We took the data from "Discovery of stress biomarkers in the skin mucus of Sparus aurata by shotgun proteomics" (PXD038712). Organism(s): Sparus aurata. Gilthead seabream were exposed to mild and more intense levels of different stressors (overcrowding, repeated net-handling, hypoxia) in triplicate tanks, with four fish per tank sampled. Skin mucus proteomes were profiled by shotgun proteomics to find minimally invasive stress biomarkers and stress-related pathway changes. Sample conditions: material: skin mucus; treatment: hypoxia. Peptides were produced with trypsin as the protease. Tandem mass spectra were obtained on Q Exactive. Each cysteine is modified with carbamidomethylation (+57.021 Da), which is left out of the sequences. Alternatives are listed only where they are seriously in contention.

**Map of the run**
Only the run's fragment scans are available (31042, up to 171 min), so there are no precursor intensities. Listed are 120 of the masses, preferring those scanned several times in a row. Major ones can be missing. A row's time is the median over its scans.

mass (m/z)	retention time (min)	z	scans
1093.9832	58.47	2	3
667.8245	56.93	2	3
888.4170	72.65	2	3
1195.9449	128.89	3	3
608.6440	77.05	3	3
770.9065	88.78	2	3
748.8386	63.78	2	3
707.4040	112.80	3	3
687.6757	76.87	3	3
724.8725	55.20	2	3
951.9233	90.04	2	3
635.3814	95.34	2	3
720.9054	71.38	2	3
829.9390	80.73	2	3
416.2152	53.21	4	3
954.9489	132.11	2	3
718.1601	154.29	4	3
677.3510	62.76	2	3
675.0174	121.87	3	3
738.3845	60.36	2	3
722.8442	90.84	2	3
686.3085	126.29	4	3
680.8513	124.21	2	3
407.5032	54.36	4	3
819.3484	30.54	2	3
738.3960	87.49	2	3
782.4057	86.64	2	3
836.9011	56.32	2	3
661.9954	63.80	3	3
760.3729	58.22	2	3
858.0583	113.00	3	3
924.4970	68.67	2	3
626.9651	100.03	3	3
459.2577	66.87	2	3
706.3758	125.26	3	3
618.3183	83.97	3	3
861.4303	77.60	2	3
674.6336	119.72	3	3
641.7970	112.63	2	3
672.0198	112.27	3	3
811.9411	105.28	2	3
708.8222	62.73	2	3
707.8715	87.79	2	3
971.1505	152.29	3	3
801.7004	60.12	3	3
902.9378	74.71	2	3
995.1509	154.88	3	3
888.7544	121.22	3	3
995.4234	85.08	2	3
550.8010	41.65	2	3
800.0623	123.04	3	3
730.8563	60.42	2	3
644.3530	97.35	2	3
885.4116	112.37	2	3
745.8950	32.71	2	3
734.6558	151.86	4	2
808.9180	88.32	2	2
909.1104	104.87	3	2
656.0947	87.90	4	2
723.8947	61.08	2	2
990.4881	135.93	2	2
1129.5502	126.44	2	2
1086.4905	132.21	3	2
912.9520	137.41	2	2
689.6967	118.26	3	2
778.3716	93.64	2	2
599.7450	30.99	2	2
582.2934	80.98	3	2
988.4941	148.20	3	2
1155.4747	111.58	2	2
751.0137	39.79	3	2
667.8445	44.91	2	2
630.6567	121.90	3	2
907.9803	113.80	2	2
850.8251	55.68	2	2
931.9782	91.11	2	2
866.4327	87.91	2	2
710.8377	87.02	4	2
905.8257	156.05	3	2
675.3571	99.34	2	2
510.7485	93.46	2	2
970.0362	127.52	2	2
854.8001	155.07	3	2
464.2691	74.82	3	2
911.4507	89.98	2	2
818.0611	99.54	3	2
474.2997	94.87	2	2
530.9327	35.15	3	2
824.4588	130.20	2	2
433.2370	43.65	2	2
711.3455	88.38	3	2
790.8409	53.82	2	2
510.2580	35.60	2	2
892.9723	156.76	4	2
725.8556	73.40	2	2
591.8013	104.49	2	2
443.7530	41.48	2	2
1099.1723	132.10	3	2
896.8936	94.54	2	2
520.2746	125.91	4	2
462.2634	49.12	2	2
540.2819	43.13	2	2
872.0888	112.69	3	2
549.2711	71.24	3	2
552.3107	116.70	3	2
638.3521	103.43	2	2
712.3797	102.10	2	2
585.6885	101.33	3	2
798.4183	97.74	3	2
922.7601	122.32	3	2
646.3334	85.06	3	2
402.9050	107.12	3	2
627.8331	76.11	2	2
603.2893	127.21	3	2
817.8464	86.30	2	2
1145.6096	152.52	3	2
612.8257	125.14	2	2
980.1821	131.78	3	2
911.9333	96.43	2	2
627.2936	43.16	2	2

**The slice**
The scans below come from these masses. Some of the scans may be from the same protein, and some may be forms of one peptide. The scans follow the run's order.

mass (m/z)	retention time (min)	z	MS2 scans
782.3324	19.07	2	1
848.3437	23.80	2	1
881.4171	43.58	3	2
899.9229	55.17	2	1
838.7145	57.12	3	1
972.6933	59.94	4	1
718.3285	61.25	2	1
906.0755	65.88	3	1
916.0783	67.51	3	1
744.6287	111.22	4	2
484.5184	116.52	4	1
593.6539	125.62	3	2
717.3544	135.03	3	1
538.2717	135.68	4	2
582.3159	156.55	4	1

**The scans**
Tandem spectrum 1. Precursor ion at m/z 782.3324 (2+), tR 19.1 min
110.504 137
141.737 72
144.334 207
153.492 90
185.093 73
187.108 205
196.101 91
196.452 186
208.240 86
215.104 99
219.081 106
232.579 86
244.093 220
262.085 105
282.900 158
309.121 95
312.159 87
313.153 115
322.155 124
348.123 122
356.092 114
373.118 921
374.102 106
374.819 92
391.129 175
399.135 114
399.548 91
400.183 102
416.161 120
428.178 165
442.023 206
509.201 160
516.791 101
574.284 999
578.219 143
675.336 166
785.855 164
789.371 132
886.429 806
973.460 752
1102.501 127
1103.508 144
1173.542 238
Peak labels: 574.284 = y5, 675.336 = y6 +T, 789.371 = y7 +N, 886.429 = y8 +P, 973.460 = y9 +S, 1102.501 = y10 +E, 1173.542 = y11 +A, 244.093 = b2 +EN, 391.129 = b3 +M[+15.9949], 373.118 = b3-H2O, 374.102 = b3-NH3, 185.093 = int SP, 219.081 = int M[+15.9949]A, 262.085 = int NM[+15.9949], 313.153 = int PNT, 348.123 = int M[+15.9949]AE, 400.183 = int SPNT, 428.178 = int ESPN, 1103.508 = y10 13C
Top candidate: ENM[+15.9949]AESPNTPNTDK
Est. probability: 99%

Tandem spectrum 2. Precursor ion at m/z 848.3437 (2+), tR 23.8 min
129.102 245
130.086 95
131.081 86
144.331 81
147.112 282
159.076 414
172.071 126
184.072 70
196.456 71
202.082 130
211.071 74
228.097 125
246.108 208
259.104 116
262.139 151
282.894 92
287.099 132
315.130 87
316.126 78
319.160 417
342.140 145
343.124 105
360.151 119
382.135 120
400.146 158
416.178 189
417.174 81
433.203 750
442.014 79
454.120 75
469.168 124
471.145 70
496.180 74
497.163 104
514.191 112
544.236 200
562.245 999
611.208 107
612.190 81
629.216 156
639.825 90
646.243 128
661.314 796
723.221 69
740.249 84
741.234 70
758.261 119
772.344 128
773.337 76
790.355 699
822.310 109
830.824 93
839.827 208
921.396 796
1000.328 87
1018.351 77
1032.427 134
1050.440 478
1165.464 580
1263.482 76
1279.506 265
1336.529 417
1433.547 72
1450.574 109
Peak labels: 147.112 = y1 +K, 262.139 = y2 +D, 319.160 = y3 +G, 433.203 = y4 +N, 562.245 = y5 +E, 661.314 = y6 +V, 790.355 = y7 +E, 921.396 = y8 +M, 1050.440 = y9 +E, 1165.464 = y10 +D, 1279.506 = y11 +N, 1336.529 = y12 +G, 1450.574 = y13 +N, 159.076 = b2 +TG, 246.108 = b3 +S, 360.151 = b4 +N, 417.174 = b5 +G, 646.243 = b7 +ND, 1263.482 = b12, 129.102 = y1-H2O, 130.086 = y1-NH3, 416.178 = y4-NH3, 544.236 = y5-H2O, 772.344 = y7-H2O, 773.337 = y7-NH3, 1032.427 = y9-H2O, 1433.547 = y13-NH3, 228.097 = b3-H2O, 342.140 = b4-H2O, 343.124 = b4-NH3, 400.146 = b5-NH3, 514.191 = b6-NH3, 629.216 = b7-NH3, 758.261 = b8-NH3, 131.081 = a2, 839.827 = precursor-NH3(2+), 172.071 = int NG, 184.072 = int SN-H2O, 202.082 = int SN, 259.104 = int GSN, 287.099 = int GND, 316.126 = int GSNG
Top candidate: TGSNGNDEMEVENGDK
Est. probability: 99%

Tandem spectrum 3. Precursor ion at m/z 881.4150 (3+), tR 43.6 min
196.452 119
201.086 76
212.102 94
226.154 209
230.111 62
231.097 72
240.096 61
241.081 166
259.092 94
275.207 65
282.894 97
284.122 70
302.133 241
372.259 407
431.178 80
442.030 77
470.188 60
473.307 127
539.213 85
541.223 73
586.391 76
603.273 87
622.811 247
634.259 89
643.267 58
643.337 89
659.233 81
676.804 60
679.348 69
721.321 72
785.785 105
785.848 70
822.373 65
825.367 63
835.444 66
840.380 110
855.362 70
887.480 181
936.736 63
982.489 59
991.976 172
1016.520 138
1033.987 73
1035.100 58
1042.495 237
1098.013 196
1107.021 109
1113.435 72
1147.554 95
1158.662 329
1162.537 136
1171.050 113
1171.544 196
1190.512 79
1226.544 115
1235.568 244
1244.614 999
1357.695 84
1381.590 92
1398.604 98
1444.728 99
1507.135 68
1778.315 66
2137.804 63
Peak labels: 275.207 = y2 +KK, 372.259 = y3 +P, 473.307 = y4 +T, 586.391 = y5 +I, 887.480 = y8 +GED, 1016.520 = y9 +E, 1147.554 = y10 +M, 1244.614 = y11 +P, 622.811 = y11(2+), 1357.695 = y12 +I, 679.348 = y12(2+), 1444.728 = y13 +S, 991.976 = y18(2+), 1042.495 = y19(2+) +T, 1171.050 = y21(2+) +EQ, 1235.568 = y22(2+) +E, 302.133 = b3 +TAE, 431.178 = b4 +E, 643.267 = b12(2+), 1398.604 = b13 +I, 1033.987 = y19-NH3(2+), 1098.013 = y20-NH3(2+), 1162.537 = y21-NH3(2+), 284.122 = b3-H2O, 541.223 = b5-H2O, 634.259 = b12-H2O(2+), 1381.590 = b13-NH3, 201.086 = int AE, 212.102 = int QT-H2O, 226.154 = int PK, 230.111 = int QT, 231.097 = int EE-CO, 241.081 = int EE-H2O, 259.092 = int EE, 659.233 = int PMEGED, 1171.544 = y21(2+) 13C
Top candidate: TAEEQTSEGQHSIPMEGEDITPKK
Est. probability: 99%

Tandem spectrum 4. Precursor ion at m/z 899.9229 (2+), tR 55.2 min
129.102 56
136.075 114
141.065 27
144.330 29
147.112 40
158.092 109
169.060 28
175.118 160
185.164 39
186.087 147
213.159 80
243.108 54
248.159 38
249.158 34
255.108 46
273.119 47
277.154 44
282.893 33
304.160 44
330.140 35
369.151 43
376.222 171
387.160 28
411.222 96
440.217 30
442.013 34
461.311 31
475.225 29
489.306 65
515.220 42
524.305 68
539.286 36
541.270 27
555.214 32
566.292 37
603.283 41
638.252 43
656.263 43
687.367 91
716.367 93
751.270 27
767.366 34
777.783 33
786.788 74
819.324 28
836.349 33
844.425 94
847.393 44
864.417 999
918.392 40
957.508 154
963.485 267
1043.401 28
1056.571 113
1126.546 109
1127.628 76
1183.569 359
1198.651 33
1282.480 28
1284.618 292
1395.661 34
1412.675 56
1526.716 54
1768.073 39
Peak labels: 175.118 = y1 +R, 304.160 = y2 +E, 566.292 = y4 +YV, 767.366 = y6 +SN, 864.417 = y7 +P, 963.485 = y8 +V, 1126.546 = y9 +Y, 1183.569 = y10 +G, 1284.618 = y11 +T, 1412.675 = y12 +Q, 1526.716 = y13 +N, 186.087 = b2 +NA, 273.119 = b3 +S, 387.160 = b4 +N, 515.220 = b5 +Q, 836.349 = b8 +TGY, 847.393 = y7-NH3, 1395.661 = y12-NH3, 169.060 = b2-NH3, 255.108 = b3-H2O, 369.151 = b4-H2O, 656.263 = b7-NH3, 819.324 = b8-NH3, 918.392 = b9-NH3, 158.092 = a2, 243.108 = int NQ, 330.140 = int SNQ, 136.075 = imm(Y)
Top candidate: NASNQTGYVPSNYVER
Est. probability: 99%

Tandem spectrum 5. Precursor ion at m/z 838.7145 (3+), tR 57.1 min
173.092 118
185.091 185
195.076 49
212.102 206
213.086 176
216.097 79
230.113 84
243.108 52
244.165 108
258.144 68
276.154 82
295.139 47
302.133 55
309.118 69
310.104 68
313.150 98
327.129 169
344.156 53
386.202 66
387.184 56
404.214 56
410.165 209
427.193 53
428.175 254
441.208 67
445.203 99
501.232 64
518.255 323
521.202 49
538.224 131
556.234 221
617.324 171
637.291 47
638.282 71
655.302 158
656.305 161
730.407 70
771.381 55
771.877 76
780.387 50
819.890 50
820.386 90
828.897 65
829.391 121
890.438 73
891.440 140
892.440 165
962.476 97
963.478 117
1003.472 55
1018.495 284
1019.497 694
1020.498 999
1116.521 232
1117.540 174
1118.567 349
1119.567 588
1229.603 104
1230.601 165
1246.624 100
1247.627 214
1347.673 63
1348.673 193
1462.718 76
Against scan 3, the neutral mass is about 128.10 Da lighter. The peaks in common include that scan's b3. Moved by the same mass: scan 3's y3 to 244.165 (y2 here), y11 to 1116.521 (y10 here), y12 to 1229.603 (y11 here).
Peak labels: 244.165 = y2 +PK, 1116.521 = y10, 1229.603 = y11 +I, 819.890 = y15(2+), 173.092 = b2 +TA, 302.133 = b3 +E, 501.232 = y9-H2O(2+), 820.386 = y15(2+) 13C
Top candidate: TAEEQTSEGQHSIPMEGEDITPK
Est. probability: 90%

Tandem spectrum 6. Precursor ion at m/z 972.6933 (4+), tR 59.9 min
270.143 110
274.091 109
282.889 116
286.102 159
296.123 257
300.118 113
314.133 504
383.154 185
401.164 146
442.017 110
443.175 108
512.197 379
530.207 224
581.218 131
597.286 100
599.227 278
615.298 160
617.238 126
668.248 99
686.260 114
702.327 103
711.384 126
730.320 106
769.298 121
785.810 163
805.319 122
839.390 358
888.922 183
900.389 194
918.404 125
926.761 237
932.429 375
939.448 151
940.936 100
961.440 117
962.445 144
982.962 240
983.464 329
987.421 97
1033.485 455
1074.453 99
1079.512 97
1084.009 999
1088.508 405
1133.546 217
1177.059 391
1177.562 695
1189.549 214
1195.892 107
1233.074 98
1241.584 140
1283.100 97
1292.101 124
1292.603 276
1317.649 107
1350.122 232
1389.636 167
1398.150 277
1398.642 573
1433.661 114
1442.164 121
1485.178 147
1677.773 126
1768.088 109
Peak labels: 1088.508 = y9, 1189.549 = y10 +T, 1317.649 = y11 +K, 1677.773 = y15, 839.390 = y15(2+), 888.922 = y16(2+) +V, 939.448 = y17(2+) +T, 982.962 = y18(2+) +S, 1033.485 = y19(2+) +T, 1084.009 = y20(2+) +T, 1133.546 = y21(2+) +V, 1177.059 = y22(2+) +S, 1241.584 = y23(2+) +E, 1292.101 = y24(2+) +T, 1398.150 = y26(2+) +PD, 932.429 = y26(3+), 961.440 = y27(3+) +S, 1485.178 = y28(2+) +S, 401.164 = b4, 530.207 = b5 +E, 617.238 = b6 +S, 805.319 = b8 +ST, 918.404 = b9 +L, 1233.074 = y23-NH3(2+), 1283.100 = y24-H2O(2+), 1389.636 = y26-NH3(2+), 286.102 = b3-H2O, 383.154 = b4-H2O, 512.197 = b5-H2O, 599.227 = b6-H2O, 686.260 = b7-H2O, 900.389 = b9-H2O, 987.421 = b10-H2O, 1074.453 = b11-H2O, 296.123 = int SPE-H2O, 300.118 = int SPD, 314.133 = int SPE, 443.175 = int PDTE, 615.298 = int PESSTL, 983.464 = y18(2+) 13C, 1177.562 = y22(2+) 13C, 1292.603 = y24(2+) 13C, 1398.642 = y26(2+) 13C
Top candidate: ESSPESSTLSSPDTESVTTSTVSSADKTPEEKDDEVK picked at isotope +1
Est. probability: 99%

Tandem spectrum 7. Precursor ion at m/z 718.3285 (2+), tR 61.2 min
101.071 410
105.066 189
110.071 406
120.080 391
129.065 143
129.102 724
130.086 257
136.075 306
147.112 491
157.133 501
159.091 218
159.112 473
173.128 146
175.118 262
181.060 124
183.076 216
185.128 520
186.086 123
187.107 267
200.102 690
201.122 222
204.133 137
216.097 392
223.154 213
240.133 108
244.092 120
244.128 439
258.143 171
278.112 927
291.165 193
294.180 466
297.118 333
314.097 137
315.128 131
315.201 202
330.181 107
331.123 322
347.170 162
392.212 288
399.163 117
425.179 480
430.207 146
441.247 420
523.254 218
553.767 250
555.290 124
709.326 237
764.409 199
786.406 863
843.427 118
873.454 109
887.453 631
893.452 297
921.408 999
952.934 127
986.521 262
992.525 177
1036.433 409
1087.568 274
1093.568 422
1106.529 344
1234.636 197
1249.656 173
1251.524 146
Peak labels: 147.112 = y1 +K, 204.133 = y2 +G, 291.165 = y3 +S, 392.212 = y4 +T, 523.254 = y5 +M, 709.326 = y6 +W, 921.408 = y8 +PD, 1036.433 = y9 +D, 1251.524 = y11 +SQ, 185.128 = b2 +LA, 129.102 = y1-H2O, 130.086 = y1-NH3, 187.107 = y2-NH3, 157.133 = a2, 331.123 = int SQD, 399.163 = int PDW, 101.071 = imm(Q), 159.091 = imm(W)
Top candidate: LASQDPDWMTSGK
Est. probability: 99%
Likely co-fragmented peptide: AQFTVTPGSEQIR, 2+, precursor 717.37. Ions: 175.118 = y1, 200.102 = b2, 347.170 = b3, 786.406 = y7, 887.453 = y8, 986.521 = y9, 1087.568 = y10, 1234.636 = y11

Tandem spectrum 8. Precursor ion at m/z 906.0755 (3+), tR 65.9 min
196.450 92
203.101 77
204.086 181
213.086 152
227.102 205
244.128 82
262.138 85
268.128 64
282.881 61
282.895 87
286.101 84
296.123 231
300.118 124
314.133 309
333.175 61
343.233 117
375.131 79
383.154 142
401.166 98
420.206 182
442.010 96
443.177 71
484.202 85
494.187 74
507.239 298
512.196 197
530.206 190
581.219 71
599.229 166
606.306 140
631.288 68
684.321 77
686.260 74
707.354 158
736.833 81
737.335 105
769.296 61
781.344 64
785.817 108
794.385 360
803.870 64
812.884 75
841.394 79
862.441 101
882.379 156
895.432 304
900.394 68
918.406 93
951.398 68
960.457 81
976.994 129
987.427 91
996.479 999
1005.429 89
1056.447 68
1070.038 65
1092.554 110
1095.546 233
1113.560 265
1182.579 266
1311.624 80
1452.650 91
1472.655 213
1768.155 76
Peak labels: 262.138 = y2 +DK, 333.175 = y3 +A, 420.206 = y4 +S, 507.239 = y5 +S, 606.306 = y6 +V, 707.354 = y7 +T, 794.385 = y8 +S, 895.432 = y9 +T, 996.479 = y10 +T, 1095.546 = y11 +V, 1182.579 = y12 +S, 1311.624 = y13 +E, 812.884 = y16(2+) +PDT, 401.166 = b4, 530.206 = b5 +E, 918.406 = b9, 1005.429 = b10 +S, 244.128 = y2-H2O, 803.870 = y16-H2O(2+), 286.101 = b3-H2O, 383.154 = b4-H2O, 512.196 = b5-H2O, 599.229 = b6-H2O, 686.260 = b7-H2O, 987.427 = b10-H2O, 900.394 = precursor-NH3(3+), 203.101 = int TT, 213.086 = int PD, 227.102 = int PE, 296.123 = int SPE-H2O, 300.118 = int SPD, 314.133 = int SPE, 443.177 = int PDTE
Top candidate: ESSPESSTLSSPDTESVTTSTVSSADK
Est. probability: 99%

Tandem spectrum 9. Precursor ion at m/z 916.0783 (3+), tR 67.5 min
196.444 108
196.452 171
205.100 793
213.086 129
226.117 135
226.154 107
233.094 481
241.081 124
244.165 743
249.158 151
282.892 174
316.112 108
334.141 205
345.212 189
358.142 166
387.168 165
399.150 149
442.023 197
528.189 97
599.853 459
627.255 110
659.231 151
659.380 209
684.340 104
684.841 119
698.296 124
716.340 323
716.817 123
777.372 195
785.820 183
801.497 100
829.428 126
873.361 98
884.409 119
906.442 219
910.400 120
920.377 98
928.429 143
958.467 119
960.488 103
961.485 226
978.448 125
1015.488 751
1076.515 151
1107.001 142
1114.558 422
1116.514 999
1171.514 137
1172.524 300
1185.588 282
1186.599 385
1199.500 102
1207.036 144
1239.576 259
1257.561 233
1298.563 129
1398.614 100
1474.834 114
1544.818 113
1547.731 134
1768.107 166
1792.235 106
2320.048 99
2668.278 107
Peak labels: 244.165 = y2 +PK, 345.212 = y3 +T, 1116.514 = y10, 884.409 = y16(2+), 978.448 = y18(2+) +TS, 1107.001 = y20(2+) +EQ, 1171.514 = y21(2+) +E, 1207.036 = y22(2+) +A, 1257.561 = y23(2+) +T, 233.094 = b2 +TM, 334.141 = b3 +T, 226.154 = y2-H2O, 387.168 = b4-H2O, 205.100 = a2, 910.400 = precursor-NH3(3+), 316.112 = int EGE, 358.142 = int PME, 659.231 = int PMEGED
Top candidate: TMTAEEQTSEGQHSIPMEGEDITPK
Est. probability: 90%

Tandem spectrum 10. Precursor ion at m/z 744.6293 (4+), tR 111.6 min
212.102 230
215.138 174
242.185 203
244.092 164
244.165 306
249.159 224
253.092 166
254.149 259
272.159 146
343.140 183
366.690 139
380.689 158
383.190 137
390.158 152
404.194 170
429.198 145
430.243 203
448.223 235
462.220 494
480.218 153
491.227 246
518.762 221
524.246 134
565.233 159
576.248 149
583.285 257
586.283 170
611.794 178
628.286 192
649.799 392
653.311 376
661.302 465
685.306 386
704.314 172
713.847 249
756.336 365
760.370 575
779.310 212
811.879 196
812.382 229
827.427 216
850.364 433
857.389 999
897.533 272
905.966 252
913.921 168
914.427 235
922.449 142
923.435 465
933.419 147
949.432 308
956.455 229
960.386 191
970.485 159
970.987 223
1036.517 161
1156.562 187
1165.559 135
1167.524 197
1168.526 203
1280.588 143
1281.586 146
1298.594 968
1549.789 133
Peak labels: 244.165 = y2 +PK, 404.194 = y3 +C, 491.227 = y4 +S, 628.286 = y5 +H, 685.306 = y6 +G, 756.336 = y7 +A, 857.389 = y8 +T, 429.198 = y8(2+), 956.455 = y9 +V, 1298.594 = y12 +PNM, 649.799 = y12(2+), 713.847 = y13(2+) +K, 905.966 = y17(2+), 970.485 = y18(2+) +E, 272.159 = b3 +ALS, 524.246 = b5 +DH, 661.302 = b6 +H, 760.370 = b7 +V, 380.689 = b7(2+), 923.435 = b8 +Y, 462.220 = b8(2+), 1036.517 = b9 +L, 518.762 = b9(2+), 1165.559 = b10 +E, 583.285 = b10(2+), 611.794 = b11(2+) +G, 1549.789 = b14 +TLL, 1280.588 = y12-H2O, 254.149 = b3-H2O, 653.311 = b12-H2O(2+), 212.102 = int PN, 215.138 = int TL, 242.185 = int LK, 253.092 = int DH, 343.140 = int PNM, 970.987 = y18(2+) 13C, 1281.586 = y12-H2O 13C
Top candidate: ALSDHHVYLEGTLLKPNMVTAGHSCPK
Est. probability: 99%

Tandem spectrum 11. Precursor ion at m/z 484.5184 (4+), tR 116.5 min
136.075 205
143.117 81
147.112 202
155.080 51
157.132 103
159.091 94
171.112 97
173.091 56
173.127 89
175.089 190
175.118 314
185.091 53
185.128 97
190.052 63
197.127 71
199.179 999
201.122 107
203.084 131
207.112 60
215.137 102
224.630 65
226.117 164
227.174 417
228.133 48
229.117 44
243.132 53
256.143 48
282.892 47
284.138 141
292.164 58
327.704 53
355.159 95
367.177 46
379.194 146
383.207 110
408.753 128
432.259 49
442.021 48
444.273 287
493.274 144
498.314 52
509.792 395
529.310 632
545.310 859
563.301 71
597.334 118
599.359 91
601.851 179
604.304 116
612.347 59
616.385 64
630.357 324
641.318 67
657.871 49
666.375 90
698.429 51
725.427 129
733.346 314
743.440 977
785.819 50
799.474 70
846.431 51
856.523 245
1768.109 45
Peak labels: 175.118 = y1 +R, 616.385 = y5, 408.753 = y7(2+) +TV, 444.273 = y8(2+) +A, 509.792 = y9(2+) +M, 545.310 = y10(2+) +A, 601.851 = y11(2+) +I, 666.375 = y12(2+) +E, 292.164 = b2 +KY, 379.194 = b3 +S, 604.304 = b5 +PQ, 733.346 = b6 +E, 367.177 = b6(2+), 846.431 = b7 +I, 498.314 = y4-NH3, 599.359 = y5-NH3, 698.429 = y6-NH3, 799.474 = y7-NH3, 355.159 = int PQE, 136.075 = imm(Y)
Top candidate: KYSPQEIAMATVTALRR
Est. probability: 99%
Likely co-fragmented peptide: LLLTPWVK, 2+, precursor 485.31. Ions: 147.112 = y1, 227.174 = b2, 432.259 = y3, 529.310 = y4, 630.357 = y5, 743.440 = y6, 856.523 = y7

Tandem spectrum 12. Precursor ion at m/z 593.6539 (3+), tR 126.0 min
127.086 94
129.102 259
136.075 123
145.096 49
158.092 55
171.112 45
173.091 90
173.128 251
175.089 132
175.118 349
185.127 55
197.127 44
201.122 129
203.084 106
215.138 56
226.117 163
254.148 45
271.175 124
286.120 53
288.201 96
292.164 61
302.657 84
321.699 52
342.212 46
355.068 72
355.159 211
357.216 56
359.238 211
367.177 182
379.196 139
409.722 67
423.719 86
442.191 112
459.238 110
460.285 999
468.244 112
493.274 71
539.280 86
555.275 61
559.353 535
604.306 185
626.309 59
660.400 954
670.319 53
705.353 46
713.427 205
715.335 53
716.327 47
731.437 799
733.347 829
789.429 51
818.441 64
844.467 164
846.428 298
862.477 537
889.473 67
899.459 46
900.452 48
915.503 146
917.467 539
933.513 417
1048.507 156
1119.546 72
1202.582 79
Against scan 11, this peptide measures about 156.10 Da lighter. The peaks in common include that scan's b2, b3, b5, b6, b6(2+), b7 and y1. Shifted by that mass: that scan's y5 to 460.285 (y4 here).
Peak labels: 175.118 = y1 +R, 288.201 = y2 +L, 359.238 = y3 +A, 460.285 = y4 +T, 559.353 = y5 +V, 660.400 = y6 +T, 731.437 = y7 +A, 862.477 = y8 +M, 933.513 = y9 +A, 292.164 = b2 +KY, 379.196 = b3 +S, 604.306 = b5 +PQ, 302.657 = b5(2+), 733.347 = b6 +E, 367.177 = b6(2+), 846.428 = b7 +I, 423.719 = b7(2+), 917.467 = b8 +A, 459.238 = b8(2+), 1048.507 = b9 +M, 1119.546 = b10 +A, 158.092 = y1-NH3, 271.175 = y2-NH3, 342.212 = y3-NH3, 321.699 = y6-H2O(2+), 713.427 = y7-H2O, 357.216 = y7-H2O(2+), 844.467 = y8-H2O, 915.503 = y9-H2O, 715.335 = b6-H2O, 716.327 = b6-NH3, 899.459 = b8-H2O, 1202.582 = b11-H2O, 705.353 = a6, 818.441 = a7, 889.473 = a8, 145.096 = int AT-CO, 173.091 = int AT, 173.128 = int TV-CO, 175.089 = int AM-CO, 185.127 = int IA, 201.122 = int TV, 203.084 = int AM, 226.117 = int PQ, 355.159 = int PQE, 442.191 = int SPQE, 468.244 = int PQEI, 539.280 = int PQEIA, 670.319 = int PQEIAM, 136.075 = imm(Y)
Top candidate: KYSPQEIAMATVTALR
Est. probability: 99%

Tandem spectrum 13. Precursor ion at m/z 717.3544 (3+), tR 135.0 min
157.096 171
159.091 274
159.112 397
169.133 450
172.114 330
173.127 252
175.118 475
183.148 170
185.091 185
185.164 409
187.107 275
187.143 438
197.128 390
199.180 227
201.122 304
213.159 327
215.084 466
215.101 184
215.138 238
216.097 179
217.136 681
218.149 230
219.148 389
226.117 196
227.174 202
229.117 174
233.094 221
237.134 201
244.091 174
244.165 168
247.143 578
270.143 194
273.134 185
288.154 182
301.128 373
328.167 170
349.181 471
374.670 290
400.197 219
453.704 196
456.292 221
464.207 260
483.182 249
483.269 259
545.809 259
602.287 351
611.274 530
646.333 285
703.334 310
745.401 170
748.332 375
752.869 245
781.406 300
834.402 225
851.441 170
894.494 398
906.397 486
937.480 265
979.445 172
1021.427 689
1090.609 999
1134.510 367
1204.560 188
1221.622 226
Peak labels: 175.118 = y1 +R, 349.181 = y3 +SS, 464.207 = y4 +D, 611.274 = y5 +F, 748.332 = y6 +H, 374.670 = y6(2+), 906.397 = y8 +GT, 453.704 = y8(2+), 1021.427 = y9 +D, 1134.510 = y10 +L, 703.334 = y13(2+) +GTL, 752.869 = y14(2+) +V, 834.402 = y15(2+) +Y, 602.287 = y16(3+) +H, 247.143 = b2 +VF, 483.269 = b4 +VH, 646.333 = b5 +Y, 745.401 = b6 +V, 219.148 = a2, 400.197 = int VHY
Top candidate: VFVHYVGTLLDGTHFDSSR
Est. probability: 90%

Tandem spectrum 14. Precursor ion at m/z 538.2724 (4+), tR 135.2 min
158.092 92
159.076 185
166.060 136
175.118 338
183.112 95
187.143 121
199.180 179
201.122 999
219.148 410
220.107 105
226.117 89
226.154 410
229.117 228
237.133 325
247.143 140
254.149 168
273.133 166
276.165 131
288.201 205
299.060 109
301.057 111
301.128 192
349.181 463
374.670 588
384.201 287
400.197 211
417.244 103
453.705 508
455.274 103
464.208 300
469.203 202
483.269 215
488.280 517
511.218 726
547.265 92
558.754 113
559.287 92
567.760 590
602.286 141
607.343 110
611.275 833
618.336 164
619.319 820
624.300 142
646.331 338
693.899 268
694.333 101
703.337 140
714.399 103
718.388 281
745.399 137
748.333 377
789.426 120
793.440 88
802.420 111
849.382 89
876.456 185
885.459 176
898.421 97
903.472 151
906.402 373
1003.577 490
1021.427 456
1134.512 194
The same neutral mass as scan 13, in a different charge state and at about the same time. Shared peaks include that scan's y6, y6(2+), y8, y8(2+), y9, y10, y13(2+) and y16(3+).
Peak labels: 175.118 = y1 +R, 349.181 = y3 +SS, 464.208 = y4 +D, 611.275 = y5 +F, 748.333 = y6 +H, 374.670 = y6(2+), 849.382 = y7 +T, 906.402 = y8 +G, 453.705 = y8(2+), 1021.427 = y9 +D, 511.218 = y9(2+), 1134.512 = y10 +L, 567.760 = y10(2+), 624.300 = y11(2+) +L, 703.337 = y13(2+) +GT, 602.286 = y16(3+) +HYV, 247.143 = b2 +VF, 483.269 = b4 +VH, 646.331 = b5 +Y, 745.399 = b6 +V, 802.420 = b7 +G, 903.472 = b8 +T, 158.092 = y1-NH3, 558.754 = y10-H2O(2+), 694.333 = y13-H2O(2+), 885.459 = b8-H2O, 219.148 = a2, 455.274 = a4, 618.336 = a5, 159.076 = int GT, 201.122 = int LD-CO, 229.117 = int LD, 237.133 = int VH, 273.133 = int HY-CO, 301.128 = int HY, 384.201 = int FVH, 400.197 = int VHY, 547.265 = int FVHY
Top candidate: VFVHYVGTLLDGTHFDSSR
Est. probability: 99%

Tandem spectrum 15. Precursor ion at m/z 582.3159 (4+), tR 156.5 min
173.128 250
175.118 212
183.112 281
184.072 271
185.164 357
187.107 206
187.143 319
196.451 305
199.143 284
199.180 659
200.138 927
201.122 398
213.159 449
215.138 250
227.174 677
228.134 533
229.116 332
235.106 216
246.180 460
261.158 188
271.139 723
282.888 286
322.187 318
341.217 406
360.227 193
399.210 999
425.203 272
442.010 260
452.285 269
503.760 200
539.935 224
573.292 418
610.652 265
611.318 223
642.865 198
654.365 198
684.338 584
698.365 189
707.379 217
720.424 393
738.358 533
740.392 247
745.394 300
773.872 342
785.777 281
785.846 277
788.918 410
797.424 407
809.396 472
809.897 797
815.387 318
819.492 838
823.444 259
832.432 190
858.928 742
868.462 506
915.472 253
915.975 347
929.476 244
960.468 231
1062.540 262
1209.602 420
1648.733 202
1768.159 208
Peak labels: 175.118 = y1 +R, 399.210 = y3 +HS, 684.338 = y6 +GLD, 797.424 = y7 +L, 868.462 = y8 +A, 1062.540 = y10 +GH, 1209.602 = y11 +F, 738.358 = y13(2+) +HE, 773.872 = y14(2+) +A, 809.396 = y15(2+) +A, 539.935 = y15(3+), 858.928 = y16(2+) +V, 915.472 = y17(2+) +L, 610.652 = y17(3+), 271.139 = b3 +GVN, 322.187 = int HAL, 341.217 = int NLL, 809.897 = y15(2+) 13C, 915.975 = y17(2+) 13C
Top candidate: GVNLLLVAAHEFGHALGLDHSR
Est. probability: 99%

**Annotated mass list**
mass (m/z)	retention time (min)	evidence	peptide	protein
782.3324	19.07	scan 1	ENM[+15.9949]AESPNTPNTDK	ppp1r12c
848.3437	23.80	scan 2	TGSNGNDEMEVENGDK	FKBP4
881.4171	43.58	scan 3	TAEEQTSEGQHSIPMEGEDITPKK	FKBP4
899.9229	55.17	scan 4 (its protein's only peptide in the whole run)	NASNQTGYVPSNYVER	NCK2 (rests on one peptide)
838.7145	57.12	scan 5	TAEEQTSEGQHSIPMEGEDITPK	FKBP4
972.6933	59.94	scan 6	ESSPESSTLSSPDTESVTTSTVSSADKTPEEKDDEVK picked at isotope +1	ppp1r12c
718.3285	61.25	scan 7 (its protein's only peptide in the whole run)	LASQDPDWMTSGK	ARMT1 (rests on one peptide)
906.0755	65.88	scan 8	ESSPESSTLSSPDTESVTTSTVSSADK	ppp1r12c
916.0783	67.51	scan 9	TMTAEEQTSEGQHSIPMEGEDITPK	FKBP4
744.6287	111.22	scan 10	ALSDHHVYLEGTLLKPNMVTAGHSCPK	ALDOA
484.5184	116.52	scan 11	KYSPQEIAMATVTALRR	ALDOA
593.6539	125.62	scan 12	KYSPQEIAMATVTALR	ALDOA
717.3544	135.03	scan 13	VFVHYVGTLLDGTHFDSSR	FKBP4
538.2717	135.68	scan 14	VFVHYVGTLLDGTHFDSSR	FKBP4
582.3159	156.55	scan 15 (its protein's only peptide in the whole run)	GVNLLLVAAHEFGHALGLDHSR	Peptidase metallopeptidase domain-containing protein (A0A671VBV8) (rests on one peptide)

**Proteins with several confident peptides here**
- Scans 1, 6 and 8: 3 peptides of Protein phosphatase 1 regulatory subunit (ppp1r12c, A0A671TMA3). These scans cover residues 394-430 and 449-462 of its 702 residues.
- Scans 2, 3, 5, 9, 13 and 14: 5 peptides of peptidylprolyl isomerase (FKBP4, A0A671VQE1). These scans cover residues 4-29, 53-71 and 432-447 of its 455 residues.
- Scans 10, 11 and 12: 3 peptides of Fructose-bisphosphate aldolase (ALDOA, A0A671VEZ0). These scans cover residues 216-259 of its 364 residues.